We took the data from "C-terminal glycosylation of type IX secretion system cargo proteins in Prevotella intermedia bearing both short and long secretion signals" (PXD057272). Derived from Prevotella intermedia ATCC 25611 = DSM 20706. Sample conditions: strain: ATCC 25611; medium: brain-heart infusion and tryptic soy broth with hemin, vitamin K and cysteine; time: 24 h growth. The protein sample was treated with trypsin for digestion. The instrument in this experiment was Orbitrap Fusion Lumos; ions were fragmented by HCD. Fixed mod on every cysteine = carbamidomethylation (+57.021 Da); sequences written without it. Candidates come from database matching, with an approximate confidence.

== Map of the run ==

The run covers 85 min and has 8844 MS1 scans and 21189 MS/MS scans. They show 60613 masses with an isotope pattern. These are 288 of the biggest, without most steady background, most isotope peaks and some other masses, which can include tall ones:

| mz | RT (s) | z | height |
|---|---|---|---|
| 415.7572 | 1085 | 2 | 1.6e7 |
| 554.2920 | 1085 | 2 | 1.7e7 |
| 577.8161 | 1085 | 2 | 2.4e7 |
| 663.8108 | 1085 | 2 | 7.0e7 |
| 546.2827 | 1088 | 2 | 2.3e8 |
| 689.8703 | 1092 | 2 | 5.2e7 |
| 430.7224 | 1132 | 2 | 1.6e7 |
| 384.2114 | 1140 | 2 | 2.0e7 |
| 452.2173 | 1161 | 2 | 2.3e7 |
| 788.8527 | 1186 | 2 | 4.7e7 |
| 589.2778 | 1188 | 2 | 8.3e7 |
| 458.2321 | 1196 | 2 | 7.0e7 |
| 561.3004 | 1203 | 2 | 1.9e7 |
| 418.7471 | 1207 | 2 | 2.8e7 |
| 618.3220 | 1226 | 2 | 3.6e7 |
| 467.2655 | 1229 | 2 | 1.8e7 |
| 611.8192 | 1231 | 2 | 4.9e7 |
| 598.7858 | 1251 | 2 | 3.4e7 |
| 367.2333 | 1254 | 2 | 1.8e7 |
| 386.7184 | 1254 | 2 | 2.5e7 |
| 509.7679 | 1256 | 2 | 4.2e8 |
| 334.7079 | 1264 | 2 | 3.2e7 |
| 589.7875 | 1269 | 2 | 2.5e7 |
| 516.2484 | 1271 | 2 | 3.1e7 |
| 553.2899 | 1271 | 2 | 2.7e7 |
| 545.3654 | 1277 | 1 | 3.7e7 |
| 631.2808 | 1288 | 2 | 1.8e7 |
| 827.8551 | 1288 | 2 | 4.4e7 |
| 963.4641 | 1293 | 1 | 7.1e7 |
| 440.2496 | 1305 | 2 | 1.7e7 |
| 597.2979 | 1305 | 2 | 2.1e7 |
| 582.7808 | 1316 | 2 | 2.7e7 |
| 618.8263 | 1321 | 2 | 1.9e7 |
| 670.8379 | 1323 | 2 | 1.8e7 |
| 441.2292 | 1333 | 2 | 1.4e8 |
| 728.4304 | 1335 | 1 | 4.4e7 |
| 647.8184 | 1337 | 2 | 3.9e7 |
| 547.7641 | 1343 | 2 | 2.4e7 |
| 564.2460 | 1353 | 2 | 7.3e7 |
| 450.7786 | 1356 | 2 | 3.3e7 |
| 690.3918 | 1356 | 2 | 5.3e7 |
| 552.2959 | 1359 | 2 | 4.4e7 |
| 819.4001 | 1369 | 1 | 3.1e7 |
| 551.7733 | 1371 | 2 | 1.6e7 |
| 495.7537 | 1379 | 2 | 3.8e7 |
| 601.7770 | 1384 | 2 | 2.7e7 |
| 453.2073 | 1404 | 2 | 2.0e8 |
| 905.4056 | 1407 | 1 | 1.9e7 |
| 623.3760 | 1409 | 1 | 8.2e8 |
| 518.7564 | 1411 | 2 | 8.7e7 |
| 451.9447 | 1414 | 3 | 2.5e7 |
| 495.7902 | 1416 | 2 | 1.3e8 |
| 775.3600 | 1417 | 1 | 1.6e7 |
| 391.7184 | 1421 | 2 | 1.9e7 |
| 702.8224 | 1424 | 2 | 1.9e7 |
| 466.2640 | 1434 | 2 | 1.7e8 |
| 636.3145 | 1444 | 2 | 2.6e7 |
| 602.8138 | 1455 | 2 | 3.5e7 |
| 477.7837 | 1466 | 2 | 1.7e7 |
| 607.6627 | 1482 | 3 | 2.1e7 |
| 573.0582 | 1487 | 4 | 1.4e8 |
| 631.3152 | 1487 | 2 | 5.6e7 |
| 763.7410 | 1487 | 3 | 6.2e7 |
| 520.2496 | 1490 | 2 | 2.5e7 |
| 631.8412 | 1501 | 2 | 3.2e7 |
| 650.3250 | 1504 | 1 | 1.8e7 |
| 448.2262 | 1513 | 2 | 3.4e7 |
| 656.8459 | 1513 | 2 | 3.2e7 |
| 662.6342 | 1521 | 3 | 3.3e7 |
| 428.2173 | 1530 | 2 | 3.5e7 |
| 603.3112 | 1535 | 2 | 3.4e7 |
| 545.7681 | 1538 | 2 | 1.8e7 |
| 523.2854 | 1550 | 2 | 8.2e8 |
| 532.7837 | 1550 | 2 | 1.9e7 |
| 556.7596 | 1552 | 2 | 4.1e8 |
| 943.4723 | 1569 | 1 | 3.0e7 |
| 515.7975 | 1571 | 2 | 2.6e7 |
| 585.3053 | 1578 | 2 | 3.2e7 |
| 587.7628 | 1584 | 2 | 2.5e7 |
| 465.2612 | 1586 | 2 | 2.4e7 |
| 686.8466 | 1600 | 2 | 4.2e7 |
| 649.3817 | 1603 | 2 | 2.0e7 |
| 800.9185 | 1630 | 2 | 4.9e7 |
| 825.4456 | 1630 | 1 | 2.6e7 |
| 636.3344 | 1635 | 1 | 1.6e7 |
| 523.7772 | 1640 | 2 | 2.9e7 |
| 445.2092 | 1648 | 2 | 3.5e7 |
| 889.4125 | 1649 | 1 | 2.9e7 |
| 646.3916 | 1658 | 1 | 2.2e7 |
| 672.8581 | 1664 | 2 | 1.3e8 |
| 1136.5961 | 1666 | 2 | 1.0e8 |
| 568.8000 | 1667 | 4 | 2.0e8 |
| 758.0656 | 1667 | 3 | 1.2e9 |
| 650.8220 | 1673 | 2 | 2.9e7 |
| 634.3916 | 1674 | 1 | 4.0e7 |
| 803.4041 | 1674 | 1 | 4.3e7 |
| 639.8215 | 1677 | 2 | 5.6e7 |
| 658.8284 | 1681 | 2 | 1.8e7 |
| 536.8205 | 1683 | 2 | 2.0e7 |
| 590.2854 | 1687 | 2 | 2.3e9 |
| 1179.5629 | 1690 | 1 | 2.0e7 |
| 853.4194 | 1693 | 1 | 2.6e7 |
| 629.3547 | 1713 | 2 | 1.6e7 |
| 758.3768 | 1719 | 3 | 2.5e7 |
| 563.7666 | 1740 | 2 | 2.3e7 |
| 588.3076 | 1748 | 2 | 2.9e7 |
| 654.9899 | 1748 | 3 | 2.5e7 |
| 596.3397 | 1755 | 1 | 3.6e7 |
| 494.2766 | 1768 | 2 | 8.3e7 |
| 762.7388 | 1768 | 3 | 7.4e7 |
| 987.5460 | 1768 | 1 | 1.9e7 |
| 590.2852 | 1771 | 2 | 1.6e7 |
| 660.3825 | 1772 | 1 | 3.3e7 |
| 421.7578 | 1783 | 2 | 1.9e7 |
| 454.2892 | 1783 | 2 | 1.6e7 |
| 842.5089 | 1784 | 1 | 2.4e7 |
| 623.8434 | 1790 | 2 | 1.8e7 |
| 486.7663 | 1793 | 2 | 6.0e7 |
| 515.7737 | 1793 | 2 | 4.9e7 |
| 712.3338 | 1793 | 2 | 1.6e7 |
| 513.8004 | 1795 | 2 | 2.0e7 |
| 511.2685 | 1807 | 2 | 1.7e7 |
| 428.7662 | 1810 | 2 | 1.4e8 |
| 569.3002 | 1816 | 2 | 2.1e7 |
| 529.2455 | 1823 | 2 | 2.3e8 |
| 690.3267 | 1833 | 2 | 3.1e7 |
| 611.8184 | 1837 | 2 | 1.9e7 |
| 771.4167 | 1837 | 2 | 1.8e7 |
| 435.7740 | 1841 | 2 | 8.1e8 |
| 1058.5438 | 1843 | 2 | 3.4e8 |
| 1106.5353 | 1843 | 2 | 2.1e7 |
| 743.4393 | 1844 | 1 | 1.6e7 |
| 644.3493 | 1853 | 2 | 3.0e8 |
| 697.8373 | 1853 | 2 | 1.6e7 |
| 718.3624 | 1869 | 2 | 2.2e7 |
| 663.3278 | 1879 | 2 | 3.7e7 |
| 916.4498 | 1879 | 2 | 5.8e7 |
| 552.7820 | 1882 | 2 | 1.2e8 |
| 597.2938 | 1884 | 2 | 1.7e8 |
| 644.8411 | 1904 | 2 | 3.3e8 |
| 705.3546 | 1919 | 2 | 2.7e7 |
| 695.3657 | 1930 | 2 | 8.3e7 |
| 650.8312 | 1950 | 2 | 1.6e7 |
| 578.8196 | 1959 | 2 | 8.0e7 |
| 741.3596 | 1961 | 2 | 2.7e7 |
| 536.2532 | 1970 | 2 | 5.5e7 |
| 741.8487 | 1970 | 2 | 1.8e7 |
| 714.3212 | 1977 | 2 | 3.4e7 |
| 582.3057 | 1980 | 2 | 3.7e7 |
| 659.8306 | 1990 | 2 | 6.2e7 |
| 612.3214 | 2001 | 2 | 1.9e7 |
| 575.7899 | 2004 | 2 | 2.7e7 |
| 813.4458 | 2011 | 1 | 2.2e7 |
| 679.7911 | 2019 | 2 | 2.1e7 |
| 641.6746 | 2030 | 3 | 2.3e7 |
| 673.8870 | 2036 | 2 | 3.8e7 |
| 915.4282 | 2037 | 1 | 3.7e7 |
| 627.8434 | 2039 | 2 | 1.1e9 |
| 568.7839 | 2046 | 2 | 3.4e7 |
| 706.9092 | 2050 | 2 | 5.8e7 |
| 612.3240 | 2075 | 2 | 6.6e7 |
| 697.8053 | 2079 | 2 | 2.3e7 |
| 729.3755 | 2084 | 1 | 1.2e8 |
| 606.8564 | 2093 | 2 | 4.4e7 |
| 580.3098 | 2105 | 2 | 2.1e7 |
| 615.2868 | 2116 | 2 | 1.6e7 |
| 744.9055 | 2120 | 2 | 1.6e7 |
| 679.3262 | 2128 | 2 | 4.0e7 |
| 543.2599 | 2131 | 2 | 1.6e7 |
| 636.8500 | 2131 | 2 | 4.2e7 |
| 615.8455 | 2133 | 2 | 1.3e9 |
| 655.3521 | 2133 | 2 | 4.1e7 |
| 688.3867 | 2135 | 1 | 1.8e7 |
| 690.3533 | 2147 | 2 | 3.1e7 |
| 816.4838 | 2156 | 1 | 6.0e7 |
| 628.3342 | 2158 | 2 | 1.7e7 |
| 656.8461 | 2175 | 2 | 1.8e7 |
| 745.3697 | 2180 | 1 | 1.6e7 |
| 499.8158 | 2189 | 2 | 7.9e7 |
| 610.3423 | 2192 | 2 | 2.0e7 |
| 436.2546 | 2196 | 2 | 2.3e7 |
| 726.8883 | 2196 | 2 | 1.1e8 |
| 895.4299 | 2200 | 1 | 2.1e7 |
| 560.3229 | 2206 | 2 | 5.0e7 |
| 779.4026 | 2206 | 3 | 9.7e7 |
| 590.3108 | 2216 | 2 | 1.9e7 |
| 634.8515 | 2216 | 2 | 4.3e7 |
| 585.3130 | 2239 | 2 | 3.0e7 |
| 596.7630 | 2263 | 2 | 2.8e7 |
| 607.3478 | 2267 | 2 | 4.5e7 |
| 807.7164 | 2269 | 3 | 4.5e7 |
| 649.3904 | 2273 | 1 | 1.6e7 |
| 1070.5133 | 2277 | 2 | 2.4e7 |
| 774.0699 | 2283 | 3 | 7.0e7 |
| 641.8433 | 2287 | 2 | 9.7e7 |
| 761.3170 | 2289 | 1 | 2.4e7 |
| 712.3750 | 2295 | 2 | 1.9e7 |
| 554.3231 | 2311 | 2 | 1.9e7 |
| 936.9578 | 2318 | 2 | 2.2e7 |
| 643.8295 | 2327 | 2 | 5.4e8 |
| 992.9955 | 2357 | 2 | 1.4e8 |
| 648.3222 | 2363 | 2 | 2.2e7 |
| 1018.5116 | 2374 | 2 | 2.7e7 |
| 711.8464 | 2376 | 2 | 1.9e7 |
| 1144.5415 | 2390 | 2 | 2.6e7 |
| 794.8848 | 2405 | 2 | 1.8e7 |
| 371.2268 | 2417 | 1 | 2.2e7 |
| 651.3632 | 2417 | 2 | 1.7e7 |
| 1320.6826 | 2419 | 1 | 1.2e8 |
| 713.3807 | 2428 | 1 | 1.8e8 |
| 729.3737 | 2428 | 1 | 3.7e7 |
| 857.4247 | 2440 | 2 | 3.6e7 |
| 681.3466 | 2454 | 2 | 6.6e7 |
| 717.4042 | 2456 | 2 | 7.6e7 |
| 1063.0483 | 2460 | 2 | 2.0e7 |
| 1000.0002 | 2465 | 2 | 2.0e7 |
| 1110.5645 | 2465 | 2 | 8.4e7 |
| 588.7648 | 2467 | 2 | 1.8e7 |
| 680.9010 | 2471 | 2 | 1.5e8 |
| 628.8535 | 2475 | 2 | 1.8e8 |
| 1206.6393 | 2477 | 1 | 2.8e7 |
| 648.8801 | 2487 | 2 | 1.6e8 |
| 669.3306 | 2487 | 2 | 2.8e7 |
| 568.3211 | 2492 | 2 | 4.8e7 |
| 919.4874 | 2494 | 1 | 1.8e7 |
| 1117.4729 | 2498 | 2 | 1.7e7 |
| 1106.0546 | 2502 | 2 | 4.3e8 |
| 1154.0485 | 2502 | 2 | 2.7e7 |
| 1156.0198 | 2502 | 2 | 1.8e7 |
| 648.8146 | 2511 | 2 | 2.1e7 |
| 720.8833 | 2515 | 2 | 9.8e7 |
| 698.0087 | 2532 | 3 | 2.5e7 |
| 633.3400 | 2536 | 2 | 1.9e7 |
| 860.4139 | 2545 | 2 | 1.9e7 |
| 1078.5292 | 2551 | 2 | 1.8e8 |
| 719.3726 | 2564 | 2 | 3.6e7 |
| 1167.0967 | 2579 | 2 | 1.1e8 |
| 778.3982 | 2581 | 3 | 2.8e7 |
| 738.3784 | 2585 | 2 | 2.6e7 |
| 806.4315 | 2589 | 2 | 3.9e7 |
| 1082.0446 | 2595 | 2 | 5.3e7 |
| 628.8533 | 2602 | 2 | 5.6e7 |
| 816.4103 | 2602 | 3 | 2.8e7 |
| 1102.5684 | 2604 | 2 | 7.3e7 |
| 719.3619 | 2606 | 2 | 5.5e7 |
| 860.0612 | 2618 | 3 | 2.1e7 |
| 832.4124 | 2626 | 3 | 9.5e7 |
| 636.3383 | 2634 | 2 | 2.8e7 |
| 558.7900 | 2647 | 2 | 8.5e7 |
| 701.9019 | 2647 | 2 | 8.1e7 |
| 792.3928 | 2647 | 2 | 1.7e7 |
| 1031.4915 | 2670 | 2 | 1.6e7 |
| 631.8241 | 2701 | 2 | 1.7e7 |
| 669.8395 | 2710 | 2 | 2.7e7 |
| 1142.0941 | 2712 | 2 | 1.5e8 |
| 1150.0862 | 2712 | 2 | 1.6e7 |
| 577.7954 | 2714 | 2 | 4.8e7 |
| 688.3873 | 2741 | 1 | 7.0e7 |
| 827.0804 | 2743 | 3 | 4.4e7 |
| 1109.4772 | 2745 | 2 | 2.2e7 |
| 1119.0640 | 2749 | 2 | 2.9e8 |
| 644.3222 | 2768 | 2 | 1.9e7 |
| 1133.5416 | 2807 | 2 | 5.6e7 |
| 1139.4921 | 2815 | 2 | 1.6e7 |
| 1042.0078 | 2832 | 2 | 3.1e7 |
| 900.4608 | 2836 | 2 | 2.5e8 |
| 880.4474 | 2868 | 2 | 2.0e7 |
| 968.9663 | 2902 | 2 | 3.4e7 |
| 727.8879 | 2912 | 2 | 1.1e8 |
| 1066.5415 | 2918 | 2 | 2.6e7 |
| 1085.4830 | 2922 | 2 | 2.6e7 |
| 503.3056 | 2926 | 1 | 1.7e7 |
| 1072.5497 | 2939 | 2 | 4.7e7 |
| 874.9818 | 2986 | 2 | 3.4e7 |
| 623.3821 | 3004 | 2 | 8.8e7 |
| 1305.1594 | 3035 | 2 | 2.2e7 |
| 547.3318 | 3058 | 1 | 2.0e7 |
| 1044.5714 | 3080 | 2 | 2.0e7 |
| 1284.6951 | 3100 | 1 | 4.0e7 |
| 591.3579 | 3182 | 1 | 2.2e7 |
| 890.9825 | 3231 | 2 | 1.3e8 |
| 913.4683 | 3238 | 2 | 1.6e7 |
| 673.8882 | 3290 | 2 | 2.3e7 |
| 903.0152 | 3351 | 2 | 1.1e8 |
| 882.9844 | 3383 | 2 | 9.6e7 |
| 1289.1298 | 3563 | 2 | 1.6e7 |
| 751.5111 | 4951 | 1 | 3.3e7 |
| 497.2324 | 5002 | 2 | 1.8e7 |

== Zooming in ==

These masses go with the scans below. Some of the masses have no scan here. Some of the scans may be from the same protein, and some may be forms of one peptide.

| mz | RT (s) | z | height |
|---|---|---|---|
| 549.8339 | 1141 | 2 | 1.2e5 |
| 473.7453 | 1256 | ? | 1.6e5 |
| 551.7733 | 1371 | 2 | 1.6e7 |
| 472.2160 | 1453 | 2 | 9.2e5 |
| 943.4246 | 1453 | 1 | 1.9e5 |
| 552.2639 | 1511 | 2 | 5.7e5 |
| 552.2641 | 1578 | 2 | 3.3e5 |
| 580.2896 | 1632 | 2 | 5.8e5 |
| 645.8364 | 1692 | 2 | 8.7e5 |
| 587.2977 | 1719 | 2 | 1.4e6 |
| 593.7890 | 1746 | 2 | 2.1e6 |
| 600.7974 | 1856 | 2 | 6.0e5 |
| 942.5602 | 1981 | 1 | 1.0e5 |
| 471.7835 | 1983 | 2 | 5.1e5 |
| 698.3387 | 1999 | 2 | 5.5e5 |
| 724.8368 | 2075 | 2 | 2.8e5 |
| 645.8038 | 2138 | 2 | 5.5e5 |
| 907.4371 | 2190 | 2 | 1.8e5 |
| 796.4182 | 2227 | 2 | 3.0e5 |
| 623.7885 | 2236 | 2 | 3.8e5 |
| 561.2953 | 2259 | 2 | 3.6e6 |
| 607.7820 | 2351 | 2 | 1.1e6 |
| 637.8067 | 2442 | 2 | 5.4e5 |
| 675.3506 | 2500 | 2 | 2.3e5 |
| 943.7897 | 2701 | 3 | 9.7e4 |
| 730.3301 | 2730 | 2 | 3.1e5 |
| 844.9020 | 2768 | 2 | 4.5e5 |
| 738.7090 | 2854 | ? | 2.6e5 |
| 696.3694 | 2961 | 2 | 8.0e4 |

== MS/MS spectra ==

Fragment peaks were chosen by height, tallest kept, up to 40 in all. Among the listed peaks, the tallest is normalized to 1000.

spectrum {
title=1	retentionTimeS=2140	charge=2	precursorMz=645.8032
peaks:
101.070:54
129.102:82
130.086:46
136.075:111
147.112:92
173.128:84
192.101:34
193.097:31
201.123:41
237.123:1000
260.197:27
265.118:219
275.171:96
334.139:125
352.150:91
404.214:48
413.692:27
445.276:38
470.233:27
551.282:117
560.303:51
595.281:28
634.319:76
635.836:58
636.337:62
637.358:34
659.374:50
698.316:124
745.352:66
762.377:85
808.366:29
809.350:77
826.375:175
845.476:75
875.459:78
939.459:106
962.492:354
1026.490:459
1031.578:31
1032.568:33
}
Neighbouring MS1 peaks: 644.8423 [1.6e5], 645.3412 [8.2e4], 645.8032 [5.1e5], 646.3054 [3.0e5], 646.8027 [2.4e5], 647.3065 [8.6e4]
Explained peaks:
147.112 y1 +K
275.171 y3 +GA
404.214 y4 +E
551.282 y5 +F
698.316 y6 +M(ox)
826.375 y7 +Q
413.692 y7^2
939.459 y8 +L
470.233 y8^2
1026.490 y9 +S
595.281 y10^2 +Y
265.118 b2 +TY
352.150 b3 +S
129.102 y1-H2O
130.086 y1-NH3
201.123 y2-NH3
634.319 y6-CH4SO
762.377 y7-CH4SO
808.366 y7-H2O
809.350 y7-NH3
875.459 y8-CH4SO
962.492 y9-CH4SO
334.139 b3-H2O
237.123 a2
101.070 imm. Q
136.075 imm. Y
Peptide: TYSLQM(ox)FEGAK [0.99]
Source protein: Dipeptidyl peptidase IV (dpp-IV, Q6L872)

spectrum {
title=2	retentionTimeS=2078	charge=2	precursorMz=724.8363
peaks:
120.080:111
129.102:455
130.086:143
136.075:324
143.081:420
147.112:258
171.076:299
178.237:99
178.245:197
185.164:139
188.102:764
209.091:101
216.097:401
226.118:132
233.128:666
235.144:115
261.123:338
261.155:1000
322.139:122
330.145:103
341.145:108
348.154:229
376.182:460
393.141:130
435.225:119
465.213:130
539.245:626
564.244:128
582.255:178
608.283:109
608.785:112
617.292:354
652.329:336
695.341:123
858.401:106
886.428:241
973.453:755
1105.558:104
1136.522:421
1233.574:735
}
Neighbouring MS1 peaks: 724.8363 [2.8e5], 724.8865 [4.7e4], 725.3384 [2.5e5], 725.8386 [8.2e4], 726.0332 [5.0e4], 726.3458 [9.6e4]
Explained peaks:
147.112 y1 +K
261.155 y2 +N
376.182 y3 +N(deam)
539.245 y4 +Y
652.329 y5 +I
886.428 y7 +YA
973.453 y8 +S
1136.522 y9 +Y
1233.574 y10 +P
617.292 y10^2
216.097 b2 +NT
129.102 y1-H2O
130.086 y1-NH3
608.283 y10-H2O^2
188.102 a2
233.128 int(PY-CO)
261.123 int(PY)
322.139 int(SYA)
330.145 int(PYS-H2O)
348.154 int(PYS)
393.141 int(YN(deam)N)
435.225 int(SYAI)
582.255 int(PYSYA)
695.341 int(PYSYAI)
136.075 imm. Y
608.785 y10-H2O^2+i
Peptide: NTPYSYAIYN(deam)NK [0.95]
Source protein: Dipeptidyl peptidase IV (dpp-IV, Q6L872)

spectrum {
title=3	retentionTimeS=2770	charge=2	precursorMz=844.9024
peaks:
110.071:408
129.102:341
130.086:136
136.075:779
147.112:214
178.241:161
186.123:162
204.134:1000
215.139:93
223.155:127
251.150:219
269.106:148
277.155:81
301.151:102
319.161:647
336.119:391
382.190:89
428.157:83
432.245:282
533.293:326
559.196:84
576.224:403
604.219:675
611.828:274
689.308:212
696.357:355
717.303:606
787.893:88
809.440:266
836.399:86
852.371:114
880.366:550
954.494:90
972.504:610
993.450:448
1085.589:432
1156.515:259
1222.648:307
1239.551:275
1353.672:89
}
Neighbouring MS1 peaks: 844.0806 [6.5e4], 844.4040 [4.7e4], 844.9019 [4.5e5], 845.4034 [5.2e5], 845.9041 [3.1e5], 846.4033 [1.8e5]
Explained peaks:
147.112 y1 +K
204.134 y2 +G
319.161 y3 +D
432.245 y4 +I
533.293 y5 +T
696.357 y6 +Y
809.440 y7 +L
972.504 y8 +Y
1085.589 y9 +L
1222.648 y10 +H
611.828 y10^2
336.119 b3 +DGY
604.219 b5 +MH
717.303 b6 +L
880.366 b7 +Y
993.450 b8 +L
1156.515 b9 +Y
129.102 y1-H2O
130.086 y1-NH3
186.123 y2-H2O
301.151 y3-H2O
954.494 y8-H2O
1239.551 b10-H2O
576.224 a5
689.308 a6
852.371 a7
215.139 int(TI)
223.155 int(HL-CO)
251.150 int(HL)
269.106 int(MH)
277.155 int(LY)
382.190 int(MHL)
110.071 imm. H
136.075 imm. Y
Peptide: DGYMHLYLYTIDGK [0.99]
Source protein: Dipeptidyl peptidase IV (dpp-IV, Q6L872)

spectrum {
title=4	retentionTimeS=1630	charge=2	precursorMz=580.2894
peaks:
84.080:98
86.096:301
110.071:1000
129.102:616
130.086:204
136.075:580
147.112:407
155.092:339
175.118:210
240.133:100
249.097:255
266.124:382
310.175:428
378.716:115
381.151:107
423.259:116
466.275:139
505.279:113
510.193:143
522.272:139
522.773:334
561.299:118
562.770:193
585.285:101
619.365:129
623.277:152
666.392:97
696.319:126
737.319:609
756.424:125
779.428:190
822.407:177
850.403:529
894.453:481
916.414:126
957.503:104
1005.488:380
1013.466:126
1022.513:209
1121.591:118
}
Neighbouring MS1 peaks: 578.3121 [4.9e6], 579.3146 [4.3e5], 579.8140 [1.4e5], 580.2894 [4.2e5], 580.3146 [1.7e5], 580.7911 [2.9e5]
Explained peaks:
147.112 y1 +K
310.175 y2 +Y
423.259 y3 +L
779.428 y6 +ELN
894.453 y7 +D
1022.513 y8 +Q
266.124 b2 +HQ
381.151 b3 +D
510.193 b4 +E
623.277 b5 +L
737.319 b6 +N
850.403 b7 +L
1013.466 b8 +Y
129.102 y1-H2O
130.086 y1-NH3
1005.488 y8-NH3
249.097 b2-NH3
822.407 a7
84.080 imm. K-NH3
86.096 imm. L/I
110.071 imm. H
136.075 imm. Y
Peptide: HQDELNLYK [0.99]
Source protein: Dipeptidyl peptidase IV (dpp-IV, Q6L872)

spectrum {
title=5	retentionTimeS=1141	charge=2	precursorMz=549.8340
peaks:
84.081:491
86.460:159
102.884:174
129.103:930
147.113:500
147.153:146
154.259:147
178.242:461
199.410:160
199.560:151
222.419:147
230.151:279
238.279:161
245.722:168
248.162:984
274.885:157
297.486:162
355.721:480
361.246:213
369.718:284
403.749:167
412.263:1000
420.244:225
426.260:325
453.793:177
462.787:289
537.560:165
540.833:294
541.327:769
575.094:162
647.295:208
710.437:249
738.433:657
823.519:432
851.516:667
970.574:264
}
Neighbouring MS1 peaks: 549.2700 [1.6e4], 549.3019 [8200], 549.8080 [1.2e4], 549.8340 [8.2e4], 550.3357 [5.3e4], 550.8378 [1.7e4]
Explained peaks: none
Peptide: unidentified

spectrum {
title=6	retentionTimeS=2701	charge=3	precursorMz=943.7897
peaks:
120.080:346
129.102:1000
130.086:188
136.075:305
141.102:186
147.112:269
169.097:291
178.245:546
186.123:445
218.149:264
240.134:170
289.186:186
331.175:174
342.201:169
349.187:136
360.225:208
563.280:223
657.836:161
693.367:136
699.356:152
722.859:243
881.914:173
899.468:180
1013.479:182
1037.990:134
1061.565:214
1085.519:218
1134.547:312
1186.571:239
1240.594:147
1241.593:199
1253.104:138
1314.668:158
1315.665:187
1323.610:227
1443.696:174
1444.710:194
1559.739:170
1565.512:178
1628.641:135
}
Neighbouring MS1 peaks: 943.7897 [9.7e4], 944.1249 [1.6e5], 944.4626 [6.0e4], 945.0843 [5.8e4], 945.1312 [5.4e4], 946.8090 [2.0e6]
Explained peaks:
147.112 y1 +K
218.149 y2 +A
289.186 y3 +A
360.225 y4 +A
899.468 y8
1085.519 y10 +GE
1186.571 y11 +T
1314.668 y12 +K
657.836 y12^2
1443.696 y13 +E
881.914 y16^2 +GFD
186.123 b2 +GK
349.187 b3 +Y
563.280 b5 +DV
129.102 y1-H2O
130.086 y1-NH3
169.097 b2-NH3
331.175 b3-H2O
342.201 int(VIE)
120.080 imm. F
136.075 imm. Y
1315.665 y12+i
1444.710 y13+i
Peptide: GKYDVIEVYGFDEKTGETYFQAAAK [0.99]
Source protein: Dipeptidyl peptidase IV (dpp-IV, Q6L872)

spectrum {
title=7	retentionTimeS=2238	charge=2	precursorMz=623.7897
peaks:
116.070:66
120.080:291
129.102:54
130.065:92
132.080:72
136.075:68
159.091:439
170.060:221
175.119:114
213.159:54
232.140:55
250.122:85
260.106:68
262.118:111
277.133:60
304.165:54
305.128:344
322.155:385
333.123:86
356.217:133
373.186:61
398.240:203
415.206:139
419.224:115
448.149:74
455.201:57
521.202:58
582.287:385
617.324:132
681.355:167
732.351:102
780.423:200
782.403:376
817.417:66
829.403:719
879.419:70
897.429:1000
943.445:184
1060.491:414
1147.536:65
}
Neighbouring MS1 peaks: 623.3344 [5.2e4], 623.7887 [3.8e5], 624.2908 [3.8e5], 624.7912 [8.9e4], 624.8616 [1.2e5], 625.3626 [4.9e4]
Explained peaks:
175.119 y1 +R
419.224 y3 +TE(me)
582.287 y4 +Y
681.355 y5 +V
782.403 y6 +T
897.429 y7 +D
1060.491 y8 +Y
879.419 y7-H2O
322.155 a2
136.075 imm. Y
159.091 imm. W
Peptide: WYDTVYTE(me)R [0.80]
Source protein: Dipeptidyl peptidase IV (dpp-IV, Q6L872), if the peptide is right

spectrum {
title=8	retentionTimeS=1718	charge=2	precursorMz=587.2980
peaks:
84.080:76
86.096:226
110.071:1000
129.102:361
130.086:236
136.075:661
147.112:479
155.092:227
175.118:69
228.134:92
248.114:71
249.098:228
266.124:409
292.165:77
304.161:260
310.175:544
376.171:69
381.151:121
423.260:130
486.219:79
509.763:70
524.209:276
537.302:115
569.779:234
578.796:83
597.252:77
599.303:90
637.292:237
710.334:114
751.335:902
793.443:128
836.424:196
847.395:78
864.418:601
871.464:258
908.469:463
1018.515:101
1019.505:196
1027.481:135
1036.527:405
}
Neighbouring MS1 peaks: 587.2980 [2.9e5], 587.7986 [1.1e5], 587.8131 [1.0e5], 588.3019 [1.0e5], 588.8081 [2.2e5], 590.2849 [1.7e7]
Against scan 4, this peptide measures about 14.02 Da heavier. Recurring here: that scan's b2, b3, y1, y2 and y3. Moved by the same mass: that scan's b4 to 524.209, b5 to 637.292, b6 to 751.335, b7 to 864.418, b8 to 1027.481.
Explained peaks:
147.112 y1 +K
310.175 y2 +Y
423.260 y3 +L
537.302 y4 +N
793.443 y6 +E(me)L
908.469 y7 +D
1036.527 y8 +Q
266.124 b2 +HQ
381.151 b3 +D
524.209 b4 +E(me)
637.292 b5 +L
751.335 b6 +N
376.171 b6^2
864.418 b7 +L
1027.481 b8 +Y
129.102 y1-H2O
130.086 y1-NH3
292.165 y2-H2O
1018.515 y8-H2O
1019.505 y8-NH3
509.763 y8-H2O^2
248.114 b2-H2O
249.098 b2-NH3
847.395 b7-NH3
836.424 a7
228.134 int(LN)
486.219 int(DE(me)LN)
84.080 imm. K-NH3
86.096 imm. L/I
110.071 imm. H
136.075 imm. Y
Peptide: HQDE(me)LNLYK [0.90]
Source protein: Dipeptidyl peptidase IV (dpp-IV, Q6L872)

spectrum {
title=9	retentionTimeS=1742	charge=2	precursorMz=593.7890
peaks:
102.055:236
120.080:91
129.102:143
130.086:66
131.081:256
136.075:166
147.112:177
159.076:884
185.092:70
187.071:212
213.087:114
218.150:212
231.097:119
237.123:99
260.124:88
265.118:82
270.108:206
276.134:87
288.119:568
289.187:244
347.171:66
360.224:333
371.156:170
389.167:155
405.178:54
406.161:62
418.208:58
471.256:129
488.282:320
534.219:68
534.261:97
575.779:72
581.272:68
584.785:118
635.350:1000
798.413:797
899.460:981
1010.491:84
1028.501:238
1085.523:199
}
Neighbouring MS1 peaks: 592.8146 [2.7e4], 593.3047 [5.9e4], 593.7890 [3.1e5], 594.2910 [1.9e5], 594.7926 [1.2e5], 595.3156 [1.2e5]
Compared with scan 6, this peptide measures about 1642.78 Da lighter. Shared peaks include scan 6's y1, y2, y3, y4, y8 and y10.
Explained peaks:
147.112 y1 +K
218.150 y2 +A
289.187 y3 +A
360.224 y4 +A
488.282 y5 +Q
635.350 y6 +F
798.413 y7 +Y
899.460 y8 +T
1028.501 y9 +E
1085.523 y10 +G
159.076 b2 +TG
288.119 b3 +E
389.167 b4 +T
129.102 y1-H2O
130.086 y1-NH3
471.256 y5-NH3
1010.491 y9-H2O
534.261 y10-H2O^2
270.108 b3-H2O
371.156 b4-H2O
534.219 b5-H2O
131.081 a2
260.124 a3
584.785 precursor-H2O^2
187.071 int(GE)
213.087 int(ET-H2O)
231.097 int(ET)
237.123 int(TY-CO)
265.118 int(TY)
276.134 int(FQ)
347.171 int(FQA)
418.208 int(FQAA)
102.055 imm. E
120.080 imm. F
136.075 imm. Y
Peptide: TGETYFQAAAK [0.99]
Source protein: Dipeptidyl peptidase IV (dpp-IV, Q6L872)

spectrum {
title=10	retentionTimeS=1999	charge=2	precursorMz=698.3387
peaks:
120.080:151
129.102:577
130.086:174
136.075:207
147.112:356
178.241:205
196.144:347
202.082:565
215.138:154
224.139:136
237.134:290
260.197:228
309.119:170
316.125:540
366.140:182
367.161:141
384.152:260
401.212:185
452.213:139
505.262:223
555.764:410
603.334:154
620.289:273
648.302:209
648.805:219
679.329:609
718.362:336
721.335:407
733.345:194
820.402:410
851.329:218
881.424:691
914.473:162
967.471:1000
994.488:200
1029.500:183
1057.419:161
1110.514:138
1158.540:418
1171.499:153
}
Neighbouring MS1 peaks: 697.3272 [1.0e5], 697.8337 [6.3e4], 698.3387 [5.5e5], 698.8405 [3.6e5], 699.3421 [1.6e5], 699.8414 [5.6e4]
Explained peaks:
147.112 y1 +K
505.262 y5
620.289 y6 +D
721.335 y7 +T
820.402 y8 +V
967.471 y9 +F
202.082 b2 +SN
316.125 b3 +N
129.102 y1-H2O
130.086 y1-NH3
120.080 imm. F
Peptide: SNNIFVTDGATEK [0.99]
Source protein: Dipeptidyl peptidase IV (dpp-IV, Q6L872)

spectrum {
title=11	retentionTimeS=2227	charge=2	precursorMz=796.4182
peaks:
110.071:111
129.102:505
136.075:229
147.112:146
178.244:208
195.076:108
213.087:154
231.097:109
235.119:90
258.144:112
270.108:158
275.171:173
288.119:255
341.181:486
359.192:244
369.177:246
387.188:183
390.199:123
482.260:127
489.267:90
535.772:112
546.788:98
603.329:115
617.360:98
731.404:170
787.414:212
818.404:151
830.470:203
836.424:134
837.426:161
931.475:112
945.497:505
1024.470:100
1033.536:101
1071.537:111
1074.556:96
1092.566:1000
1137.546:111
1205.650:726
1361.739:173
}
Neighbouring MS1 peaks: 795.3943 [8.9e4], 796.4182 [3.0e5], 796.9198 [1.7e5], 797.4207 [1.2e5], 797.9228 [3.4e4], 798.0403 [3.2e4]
Explained peaks:
147.112 y1 +K
275.171 y3 +GA
390.199 y4 +N(deam)
489.267 y5 +V
617.360 y6 +K
731.404 y7 +N
830.470 y8 +V
945.497 y9 +D
1092.566 y10 +F
546.788 y10^2
1205.650 y11 +L
603.329 y11^2
1361.739 y13 +GV
231.097 b2 +ET
288.119 b3 +G
387.188 b4 +V
129.102 y1-H2O
258.144 y3-NH3
1074.556 y10-H2O
213.087 b2-H2O
270.108 b3-H2O
369.177 b4-H2O
482.260 b5-H2O
359.192 a4
787.414 precursor-H2O^2
Peptide: ETGVLFDVNKVN(deam)GAK [0.99]
Source protein: Dipeptidyl peptidase IV (dpp-IV, Q6L872)

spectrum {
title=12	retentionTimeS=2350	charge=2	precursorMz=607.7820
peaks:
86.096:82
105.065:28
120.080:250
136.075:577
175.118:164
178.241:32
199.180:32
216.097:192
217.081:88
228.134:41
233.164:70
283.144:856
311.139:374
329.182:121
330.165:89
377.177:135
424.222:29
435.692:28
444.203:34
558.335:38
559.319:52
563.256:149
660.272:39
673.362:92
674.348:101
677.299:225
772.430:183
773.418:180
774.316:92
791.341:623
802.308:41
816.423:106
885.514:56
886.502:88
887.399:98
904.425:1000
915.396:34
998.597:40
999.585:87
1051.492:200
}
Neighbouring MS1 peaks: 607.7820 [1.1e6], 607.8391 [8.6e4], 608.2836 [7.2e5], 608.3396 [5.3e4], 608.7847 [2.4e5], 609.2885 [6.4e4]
Explained peaks:
175.118 y1 +R
377.177 y3 +SD
563.256 y4 +W
677.299 y5 +N
791.341 y6 +N
904.425 y7 +L
1051.492 y8 +F
311.139 b2 +YF
424.222 b3 +L
660.272 y5-NH3
774.316 y6-NH3
887.399 y7-NH3
444.203 y7-NH3^2
283.144 a2
228.134 int(LN)
86.096 imm. L/I
120.080 imm. F
136.075 imm. Y
Peptide: YFLNNWSDR [0.99]
Source protein: Dipeptidyl peptidase IV (dpp-IV, Q6L872)

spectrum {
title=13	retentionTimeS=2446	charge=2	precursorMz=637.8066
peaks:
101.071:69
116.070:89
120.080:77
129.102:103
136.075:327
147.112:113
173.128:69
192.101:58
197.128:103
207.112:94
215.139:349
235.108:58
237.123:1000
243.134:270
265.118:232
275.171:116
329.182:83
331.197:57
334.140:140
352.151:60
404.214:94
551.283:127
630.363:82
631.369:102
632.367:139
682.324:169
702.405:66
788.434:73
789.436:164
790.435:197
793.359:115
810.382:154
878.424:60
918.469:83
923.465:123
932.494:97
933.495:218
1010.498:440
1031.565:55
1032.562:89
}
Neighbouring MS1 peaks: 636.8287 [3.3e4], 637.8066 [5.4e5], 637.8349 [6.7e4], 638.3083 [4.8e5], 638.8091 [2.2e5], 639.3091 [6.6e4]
Against scan 1, the neutral mass is about 15.99 Da lighter. The peaks in common include that scan's b2, b3, y1, y3, y4 and y5. Shifted by that mass: that scan's y6 to 682.324, y7 to 810.382, y8 to 923.465, y9 to 1010.498.
Explained peaks:
147.112 y1 +K
275.171 y3 +GA
404.214 y4 +E
551.283 y5 +F
682.324 y6 +M
810.382 y7 +Q
923.465 y8 +L
1010.498 y9 +S
265.118 b2 +TY
352.151 b3 +S
129.102 y1-H2O
793.359 y7-NH3
334.140 b3-H2O
237.123 a2
329.182 int(SLQ)
101.071 imm. Q
120.080 imm. F
136.075 imm. Y
Peptide: TYSLQMFEGAK [0.99]
Source protein: Dipeptidyl peptidase IV (dpp-IV, Q6L872)

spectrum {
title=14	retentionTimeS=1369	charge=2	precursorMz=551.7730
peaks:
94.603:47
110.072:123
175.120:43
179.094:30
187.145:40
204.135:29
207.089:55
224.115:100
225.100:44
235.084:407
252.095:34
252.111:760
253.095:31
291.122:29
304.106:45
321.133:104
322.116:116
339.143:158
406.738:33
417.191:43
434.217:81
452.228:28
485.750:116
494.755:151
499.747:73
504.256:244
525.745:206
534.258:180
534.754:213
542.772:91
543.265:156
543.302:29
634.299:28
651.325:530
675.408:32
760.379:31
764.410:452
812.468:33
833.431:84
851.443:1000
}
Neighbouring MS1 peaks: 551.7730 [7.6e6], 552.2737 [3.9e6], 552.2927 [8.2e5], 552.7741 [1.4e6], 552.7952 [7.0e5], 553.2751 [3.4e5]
Explained peaks:
175.120 y1 +R
504.256 y5
651.325 y6 +F
764.410 y7 +I
851.443 y8 +S
494.755 y9^2 +H
252.111 b2 +NH
339.143 b3 +S
452.228 b4 +I
634.299 y6-NH3
833.431 y8-H2O
485.750 y9-H2O^2
235.084 b2-NH3
321.133 b3-H2O
322.116 b3-NH3
434.217 b4-H2O
224.115 a2
542.772 precursor-H2O^2
543.265 precursor-NH3^2
207.089 int(HS-H2O)
225.100 int(HS)
110.072 imm. H
Peptide: NHSIFGGNTR [0.99]
Source protein: Dipeptidyl peptidase IV (dpp-IV, Q6L872)

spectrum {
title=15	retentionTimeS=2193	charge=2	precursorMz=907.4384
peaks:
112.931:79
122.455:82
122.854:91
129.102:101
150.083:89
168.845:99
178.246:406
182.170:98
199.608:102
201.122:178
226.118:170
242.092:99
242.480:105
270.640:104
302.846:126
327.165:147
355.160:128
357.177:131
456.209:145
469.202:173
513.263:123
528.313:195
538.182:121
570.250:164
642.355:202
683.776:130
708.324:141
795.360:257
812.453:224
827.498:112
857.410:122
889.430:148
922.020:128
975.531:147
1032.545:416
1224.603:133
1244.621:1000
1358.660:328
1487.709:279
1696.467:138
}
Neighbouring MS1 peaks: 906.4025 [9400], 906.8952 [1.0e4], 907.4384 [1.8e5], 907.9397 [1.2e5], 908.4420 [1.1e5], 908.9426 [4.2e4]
Explained peaks:
528.313 y4
642.355 y5 +N
812.453 y7 +AV
975.531 y8 +Y
1032.545 y9 +G
1244.621 y11 +PD
1358.660 y12 +N
1487.709 y13 +E
327.165 b3 +TPQ
456.209 b4 +E
570.250 b5 +N
226.118 int(PQ)
355.160 int(PQE)
469.202 int(PQEN)
Peptide: TPQENPDGYAVNPIE(me)R [0.85]
Source protein: Dipeptidyl peptidase IV (dpp-IV, Q6L872)

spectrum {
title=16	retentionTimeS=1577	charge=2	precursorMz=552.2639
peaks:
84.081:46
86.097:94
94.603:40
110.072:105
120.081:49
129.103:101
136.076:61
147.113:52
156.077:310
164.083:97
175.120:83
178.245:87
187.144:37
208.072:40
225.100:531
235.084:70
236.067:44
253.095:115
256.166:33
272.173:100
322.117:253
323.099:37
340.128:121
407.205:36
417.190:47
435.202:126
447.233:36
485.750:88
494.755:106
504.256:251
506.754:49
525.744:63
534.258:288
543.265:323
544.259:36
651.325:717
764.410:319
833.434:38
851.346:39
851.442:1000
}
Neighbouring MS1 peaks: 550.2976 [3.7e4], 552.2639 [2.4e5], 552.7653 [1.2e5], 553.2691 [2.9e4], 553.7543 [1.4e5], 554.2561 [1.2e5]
Against scan 14, the neutral mass is about 0.98 Da heavier. Shared peaks include that scan's y1, y5, y6, y7, y8 and y9^2. Shifted by that mass: that scan's b2 to 253.095, b3 to 340.128.
Explained peaks:
175.120 y1 +R
447.233 y4 +GNT
504.256 y5 +G
651.325 y6 +F
764.410 y7 +I
851.442 y8 +S
494.755 y9^2 +H
253.095 b2 +N(deam)H
340.128 b3 +S
833.434 y8-H2O
485.750 y9-H2O^2
235.084 b2-H2O
236.067 b2-NH3
322.117 b3-H2O
323.099 b3-NH3
435.202 b4-H2O
225.100 a2
543.265 precursor-H2O^2
86.097 imm. L/I
110.072 imm. H
120.081 imm. F
Peptide: N(deam)HSIFGGNTR [0.99]
Source protein: Dipeptidyl peptidase IV (dpp-IV, Q6L872)

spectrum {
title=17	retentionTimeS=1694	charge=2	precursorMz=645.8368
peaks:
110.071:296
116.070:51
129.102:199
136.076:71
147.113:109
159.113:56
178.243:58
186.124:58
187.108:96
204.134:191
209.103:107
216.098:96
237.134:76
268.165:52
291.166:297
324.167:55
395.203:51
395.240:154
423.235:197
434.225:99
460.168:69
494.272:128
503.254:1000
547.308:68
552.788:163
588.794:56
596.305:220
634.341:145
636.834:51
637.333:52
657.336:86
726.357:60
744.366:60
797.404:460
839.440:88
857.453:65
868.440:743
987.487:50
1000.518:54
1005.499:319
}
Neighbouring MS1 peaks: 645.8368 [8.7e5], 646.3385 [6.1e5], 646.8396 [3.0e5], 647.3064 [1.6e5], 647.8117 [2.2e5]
Explained peaks:
147.113 y1 +K
204.134 y2 +G
291.166 y3 +S
434.225 y4 +E(me)
547.308 y5 +L
634.341 y6 +S
797.404 y7 +Y
868.440 y8 +A
1005.499 y9 +H
503.254 y9^2
552.788 y10^2 +V
596.305 y11^2 +S
187.108 b2 +VS
423.235 b4 +VH
494.272 b5 +A
657.336 b6 +Y
744.366 b7 +S
857.453 b8 +L
1000.518 b9 +E(me)
129.102 y1-H2O
186.124 y2-H2O
987.487 y9-H2O
268.165 b3-H2O
726.357 b7-H2O
839.440 b8-H2O
159.113 a2
395.240 a4
636.834 precursor-H2O^2
209.103 int(HA)
237.134 int(VH)
324.167 int(SVH)
395.203 int(SVHA)
110.071 imm. H
136.076 imm. Y
637.333 precursor-H2O^2+i
Peptide: VSVHAYSLE(me)SGK [0.90]
Source protein: Dipeptidyl peptidase IV (dpp-IV, Q6L872)

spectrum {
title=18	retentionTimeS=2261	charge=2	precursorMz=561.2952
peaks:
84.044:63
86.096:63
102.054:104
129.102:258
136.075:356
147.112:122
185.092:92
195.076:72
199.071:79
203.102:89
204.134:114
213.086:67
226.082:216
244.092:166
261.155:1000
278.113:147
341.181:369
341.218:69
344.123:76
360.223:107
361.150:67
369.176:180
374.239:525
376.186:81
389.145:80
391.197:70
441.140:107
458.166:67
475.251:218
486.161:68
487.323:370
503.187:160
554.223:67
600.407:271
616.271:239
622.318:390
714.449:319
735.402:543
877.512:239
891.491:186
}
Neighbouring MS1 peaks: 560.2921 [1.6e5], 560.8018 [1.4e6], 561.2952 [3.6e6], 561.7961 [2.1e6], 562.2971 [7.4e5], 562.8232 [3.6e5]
Compared with scan 11, the neutral mass is about 470.25 Da lighter. The peaks in common include scan 11's y1. Shifted by that mass: that scan's y7 to 261.155 (y2 here), y8 to 360.223 (y3 here), y9 to 475.251 (y4 here), y10 to 622.318 (y5 here), y11 to 735.402 (y6 here).
Explained peaks:
147.112 y1 +K
261.155 y2 +N
360.223 y3 +V
475.251 y4 +D
622.318 y5 +F
735.402 y6 +L
891.491 y8 +GV
129.102 y1-H2O
213.086 b2-H2O
369.176 b4-H2O
102.054 a1
203.102 a2
376.186 int(LFD)
84.044 imm. E-H2O
86.096 imm. L/I
Peptide: ETGVLFDVNK [0.99]
Source protein: Dipeptidyl peptidase IV (dpp-IV, Q6L872)

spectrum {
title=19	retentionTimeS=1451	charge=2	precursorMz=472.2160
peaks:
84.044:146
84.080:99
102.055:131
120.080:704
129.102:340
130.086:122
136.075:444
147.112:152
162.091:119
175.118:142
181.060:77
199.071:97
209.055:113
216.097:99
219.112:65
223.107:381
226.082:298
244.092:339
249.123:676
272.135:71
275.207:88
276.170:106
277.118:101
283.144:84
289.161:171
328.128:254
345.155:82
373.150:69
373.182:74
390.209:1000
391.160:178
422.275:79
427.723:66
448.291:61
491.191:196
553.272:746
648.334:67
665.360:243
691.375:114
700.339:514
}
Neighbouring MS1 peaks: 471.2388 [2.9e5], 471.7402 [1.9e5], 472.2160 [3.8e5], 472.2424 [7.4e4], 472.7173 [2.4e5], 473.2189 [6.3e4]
Explained peaks:
175.118 y1 +R
289.161 y2 +N
390.209 y3 +T
553.272 y4 +Y
700.339 y5 +F
244.092 b2 +EN
391.160 b3 +F
272.135 y2-NH3
373.182 y3-NH3
226.082 b2-H2O
373.150 b3-H2O
102.055 a1
216.097 a2
84.044 imm. E-H2O
120.080 imm. F
136.075 imm. Y
Peptide: ENFYTNR [0.99]
Source protein: Dipeptidyl peptidase IV (dpp-IV, Q6L872)

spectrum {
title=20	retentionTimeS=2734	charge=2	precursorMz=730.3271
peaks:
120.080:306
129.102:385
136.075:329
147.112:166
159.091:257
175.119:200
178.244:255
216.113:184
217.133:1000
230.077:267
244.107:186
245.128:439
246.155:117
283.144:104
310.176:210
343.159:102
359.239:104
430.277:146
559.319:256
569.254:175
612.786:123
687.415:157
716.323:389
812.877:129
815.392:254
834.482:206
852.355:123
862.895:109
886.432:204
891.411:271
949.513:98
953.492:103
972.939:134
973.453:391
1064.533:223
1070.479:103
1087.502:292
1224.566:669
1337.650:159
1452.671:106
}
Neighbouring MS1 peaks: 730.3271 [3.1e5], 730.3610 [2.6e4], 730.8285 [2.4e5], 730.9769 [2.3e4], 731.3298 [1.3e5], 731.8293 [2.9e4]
Explained peaks:
147.112 y1 +K
310.176 y2 +Y
569.254 y5 +SGD
716.323 y6 +F
815.392 y7 +V
886.432 y8 +A
973.453 y9 +S
1087.502 y10 +N
129.102 y1-H2O
1070.479 y10-NH3
120.080 imm. F
136.075 imm. Y
159.091 imm. W
Peptide: EGWNSAVFSGDYK [0.99]
Source protein: Dipeptidyl peptidase IV (dpp-IV, Q6L872)

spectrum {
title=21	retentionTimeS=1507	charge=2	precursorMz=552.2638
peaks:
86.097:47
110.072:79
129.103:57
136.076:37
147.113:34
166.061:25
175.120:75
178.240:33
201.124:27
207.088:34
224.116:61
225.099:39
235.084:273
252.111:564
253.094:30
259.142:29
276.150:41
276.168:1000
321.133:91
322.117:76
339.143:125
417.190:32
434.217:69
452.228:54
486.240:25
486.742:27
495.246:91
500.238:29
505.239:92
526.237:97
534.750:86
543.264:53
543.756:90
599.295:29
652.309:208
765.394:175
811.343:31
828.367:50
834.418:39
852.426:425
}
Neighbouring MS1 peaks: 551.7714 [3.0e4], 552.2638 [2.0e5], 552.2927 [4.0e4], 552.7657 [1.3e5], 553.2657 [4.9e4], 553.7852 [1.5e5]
Against scan 14, the neutral mass is about 0.98 Da heavier. The peaks in common include that scan's b2, b3, b4 and y1. Moved by the same mass, divided by the ion's charge: that scan's y5 to 505.239, y6 to 652.309, y7 to 765.394, y8 to 852.426, y9^2 to 495.246.
Explained peaks:
175.120 y1 +R
276.168 y2 +T
505.239 y5 +GGN(deam)
652.309 y6 +F
765.394 y7 +I
852.426 y8 +S
495.246 y9^2 +H
252.111 b2 +NH
339.143 b3 +S
452.228 b4 +I
599.295 b5 +F
828.367 b8 +GGN(deam)
259.142 y2-NH3
834.418 y8-H2O
486.240 y9-H2O^2
235.084 b2-NH3
321.133 b3-H2O
322.117 b3-NH3
434.217 b4-H2O
811.343 b8-NH3
224.116 a2
543.264 precursor-H2O^2
543.756 precursor-NH3^2
201.124 int(SI)
207.088 int(HS-H2O)
225.099 int(HS)
86.097 imm. L/I
110.072 imm. H
486.742 y9-H2O^2+i
Peptide: NHSIFGGN(deam)TR [0.99]
Source protein: Dipeptidyl peptidase IV (dpp-IV, Q6L872)

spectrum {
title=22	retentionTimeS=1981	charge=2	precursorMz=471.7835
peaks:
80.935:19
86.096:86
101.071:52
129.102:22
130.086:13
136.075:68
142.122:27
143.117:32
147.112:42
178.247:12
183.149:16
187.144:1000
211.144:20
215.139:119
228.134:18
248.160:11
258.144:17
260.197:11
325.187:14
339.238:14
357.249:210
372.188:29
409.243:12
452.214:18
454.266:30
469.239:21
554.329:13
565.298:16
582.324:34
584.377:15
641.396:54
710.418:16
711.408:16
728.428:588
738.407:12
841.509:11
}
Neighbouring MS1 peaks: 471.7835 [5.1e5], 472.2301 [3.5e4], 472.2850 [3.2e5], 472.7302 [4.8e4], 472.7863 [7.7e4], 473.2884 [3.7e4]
Explained peaks:
147.112 y1 +K
260.197 y2 +L
357.249 y3 +P
584.377 y5 +IN
641.396 y6 +G
728.428 y7 +S
841.509 y8 +I
215.139 b2 +TI
129.102 y1-H2O
130.086 y1-NH3
339.238 y3-H2O
710.418 y7-H2O
711.408 y7-NH3
454.266 b5-H2O
187.144 a2
183.149 int(PL-CO)
211.144 int(PL)
228.134 int(IN)
258.144 int(ISG)
325.187 int(INP)
372.188 int(SGIN)
86.096 imm. L/I
Peptide: TISGINPLK [0.99]
Source protein: Dipeptidyl peptidase IV (dpp-IV, Q6L872)

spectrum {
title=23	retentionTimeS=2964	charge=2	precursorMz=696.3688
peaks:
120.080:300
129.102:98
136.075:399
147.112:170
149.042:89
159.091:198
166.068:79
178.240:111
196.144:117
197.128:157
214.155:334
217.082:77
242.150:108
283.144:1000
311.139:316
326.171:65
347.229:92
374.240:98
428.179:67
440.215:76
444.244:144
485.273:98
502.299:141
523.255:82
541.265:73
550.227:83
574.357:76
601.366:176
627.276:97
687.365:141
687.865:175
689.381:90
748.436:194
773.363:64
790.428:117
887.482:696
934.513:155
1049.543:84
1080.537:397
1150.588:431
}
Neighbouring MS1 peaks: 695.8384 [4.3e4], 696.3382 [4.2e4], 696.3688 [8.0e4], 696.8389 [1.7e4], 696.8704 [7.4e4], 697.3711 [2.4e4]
Explained peaks:
147.112 y1 +K
374.240 y3 +NL
502.299 y4 +Q
601.366 y5 +V
748.436 y6 +F
934.513 y7 +W
1049.543 y8 +D
1150.588 y9 +T
242.150 b2 +QI
129.102 y1-H2O
485.273 y4-NH3
326.171 b3-NH3
440.215 b4-H2O
627.276 b5-NH3
773.363 b6-H2O
214.155 a2
687.365 precursor-H2O^2
217.082 int(TD)
550.227 int(TDWF)
120.080 imm. F
159.091 imm. W
687.865 precursor-H2O^2+i
Peptide: QITDWFVQNLK [0.99]
Source protein: Dipeptidyl peptidase IV (dpp-IV, Q6L872)

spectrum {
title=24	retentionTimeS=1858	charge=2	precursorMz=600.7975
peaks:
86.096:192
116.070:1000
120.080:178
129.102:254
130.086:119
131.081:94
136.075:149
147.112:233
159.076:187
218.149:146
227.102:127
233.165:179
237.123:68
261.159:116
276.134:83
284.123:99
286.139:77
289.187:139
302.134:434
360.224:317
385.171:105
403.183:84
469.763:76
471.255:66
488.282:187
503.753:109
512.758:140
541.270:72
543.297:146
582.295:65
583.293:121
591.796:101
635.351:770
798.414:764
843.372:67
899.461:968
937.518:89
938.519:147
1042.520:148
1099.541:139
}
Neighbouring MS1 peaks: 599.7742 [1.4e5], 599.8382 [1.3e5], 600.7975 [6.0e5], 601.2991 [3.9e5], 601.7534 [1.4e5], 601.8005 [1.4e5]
Relative to scan 9, the neutral mass is about 14.02 Da heavier. The peaks in common include scan 9's y1, y2, y3, y4, y5, y6, y7 and y8. Moved by the same mass: scan 9's b3 to 302.134, b4 to 403.183, y9 to 1042.520, y10 to 1099.541.
Explained peaks:
147.112 y1 +K
218.149 y2 +A
289.187 y3 +A
360.224 y4 +A
488.282 y5 +Q
635.351 y6 +F
798.414 y7 +Y
899.461 y8 +T
1042.520 y9 +E(me)
1099.541 y10 +G
159.076 b2 +TG
302.134 b3 +E(me)
403.183 b4 +T
129.102 y1-H2O
130.086 y1-NH3
471.255 y5-NH3
512.758 y9-H2O^2
541.270 y10-H2O^2
284.123 b3-H2O
385.171 b4-H2O
131.081 a2
591.796 precursor-H2O^2
276.134 int(FQ)
120.080 imm. F
136.075 imm. Y
Peptide: TGE(me)TYFQAAAK [0.90]
Source protein: Dipeptidyl peptidase IV (dpp-IV, Q6L872)

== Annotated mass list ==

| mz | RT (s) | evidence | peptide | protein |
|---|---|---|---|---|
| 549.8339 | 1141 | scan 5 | unknown | - |
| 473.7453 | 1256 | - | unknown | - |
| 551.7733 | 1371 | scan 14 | NHSIFGGNTR | dpp-IV |
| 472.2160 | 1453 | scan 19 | ENFYTNR | dpp-IV |
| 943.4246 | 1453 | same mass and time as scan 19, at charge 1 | ENFYTNR | dpp-IV |
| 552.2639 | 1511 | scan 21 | NHSIFGGN(deam)TR | dpp-IV |
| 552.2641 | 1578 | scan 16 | N(deam)HSIFGGNTR | dpp-IV |
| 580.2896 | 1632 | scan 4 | HQDELNLYK | dpp-IV |
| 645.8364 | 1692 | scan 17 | VSVHAYSLE(me)SGK | dpp-IV |
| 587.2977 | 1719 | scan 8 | HQDE(me)LNLYK | dpp-IV |
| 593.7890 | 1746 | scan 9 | TGETYFQAAAK | dpp-IV |
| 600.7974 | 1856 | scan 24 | TGE(me)TYFQAAAK | dpp-IV |
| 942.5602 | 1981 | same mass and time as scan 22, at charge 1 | TISGINPLK | dpp-IV |
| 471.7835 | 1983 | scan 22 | TISGINPLK | dpp-IV |
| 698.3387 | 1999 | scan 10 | SNNIFVTDGATEK | dpp-IV |
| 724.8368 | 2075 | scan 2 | NTPYSYAIYN(deam)NK | dpp-IV |
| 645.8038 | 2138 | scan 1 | TYSLQM(ox)FEGAK | dpp-IV |
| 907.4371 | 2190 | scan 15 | TPQENPDGYAVNPIE(me)R | dpp-IV |
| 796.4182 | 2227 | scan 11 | ETGVLFDVNKVN(deam)GAK | dpp-IV |
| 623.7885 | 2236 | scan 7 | WYDTVYTE(me)R (uncertain) | dpp-IV, if the peptide is right |
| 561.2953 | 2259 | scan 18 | ETGVLFDVNK | dpp-IV |
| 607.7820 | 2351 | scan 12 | YFLNNWSDR | dpp-IV |
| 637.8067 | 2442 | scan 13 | TYSLQMFEGAK | dpp-IV |
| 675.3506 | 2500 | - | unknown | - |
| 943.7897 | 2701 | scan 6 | GKYDVIEVYGFDEKTGETYFQAAAK | dpp-IV |
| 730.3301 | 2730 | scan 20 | EGWNSAVFSGDYK | dpp-IV |
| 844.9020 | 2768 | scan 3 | DGYMHLYLYTIDGK | dpp-IV |
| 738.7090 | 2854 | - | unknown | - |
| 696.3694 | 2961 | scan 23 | QITDWFVQNLK | dpp-IV |

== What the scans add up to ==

- Scans 1, 2, 3, 4, 6, 8, 9, 10, 11, 12, 13, 14, 15, 16, 17, 18, 19, 20, 21, 22, 23 and 24: 17 peptides of Dipeptidyl peptidase IV (dpp-IV, Q6L872). These scans cover residues 38-46, 71-85, 155-167, 218-228, 255-266, 300-308, 350-363, 371-395, 418-451, 644-659, 699-715 and 721-731 of its 731 residues. Scan 7 may belong here too.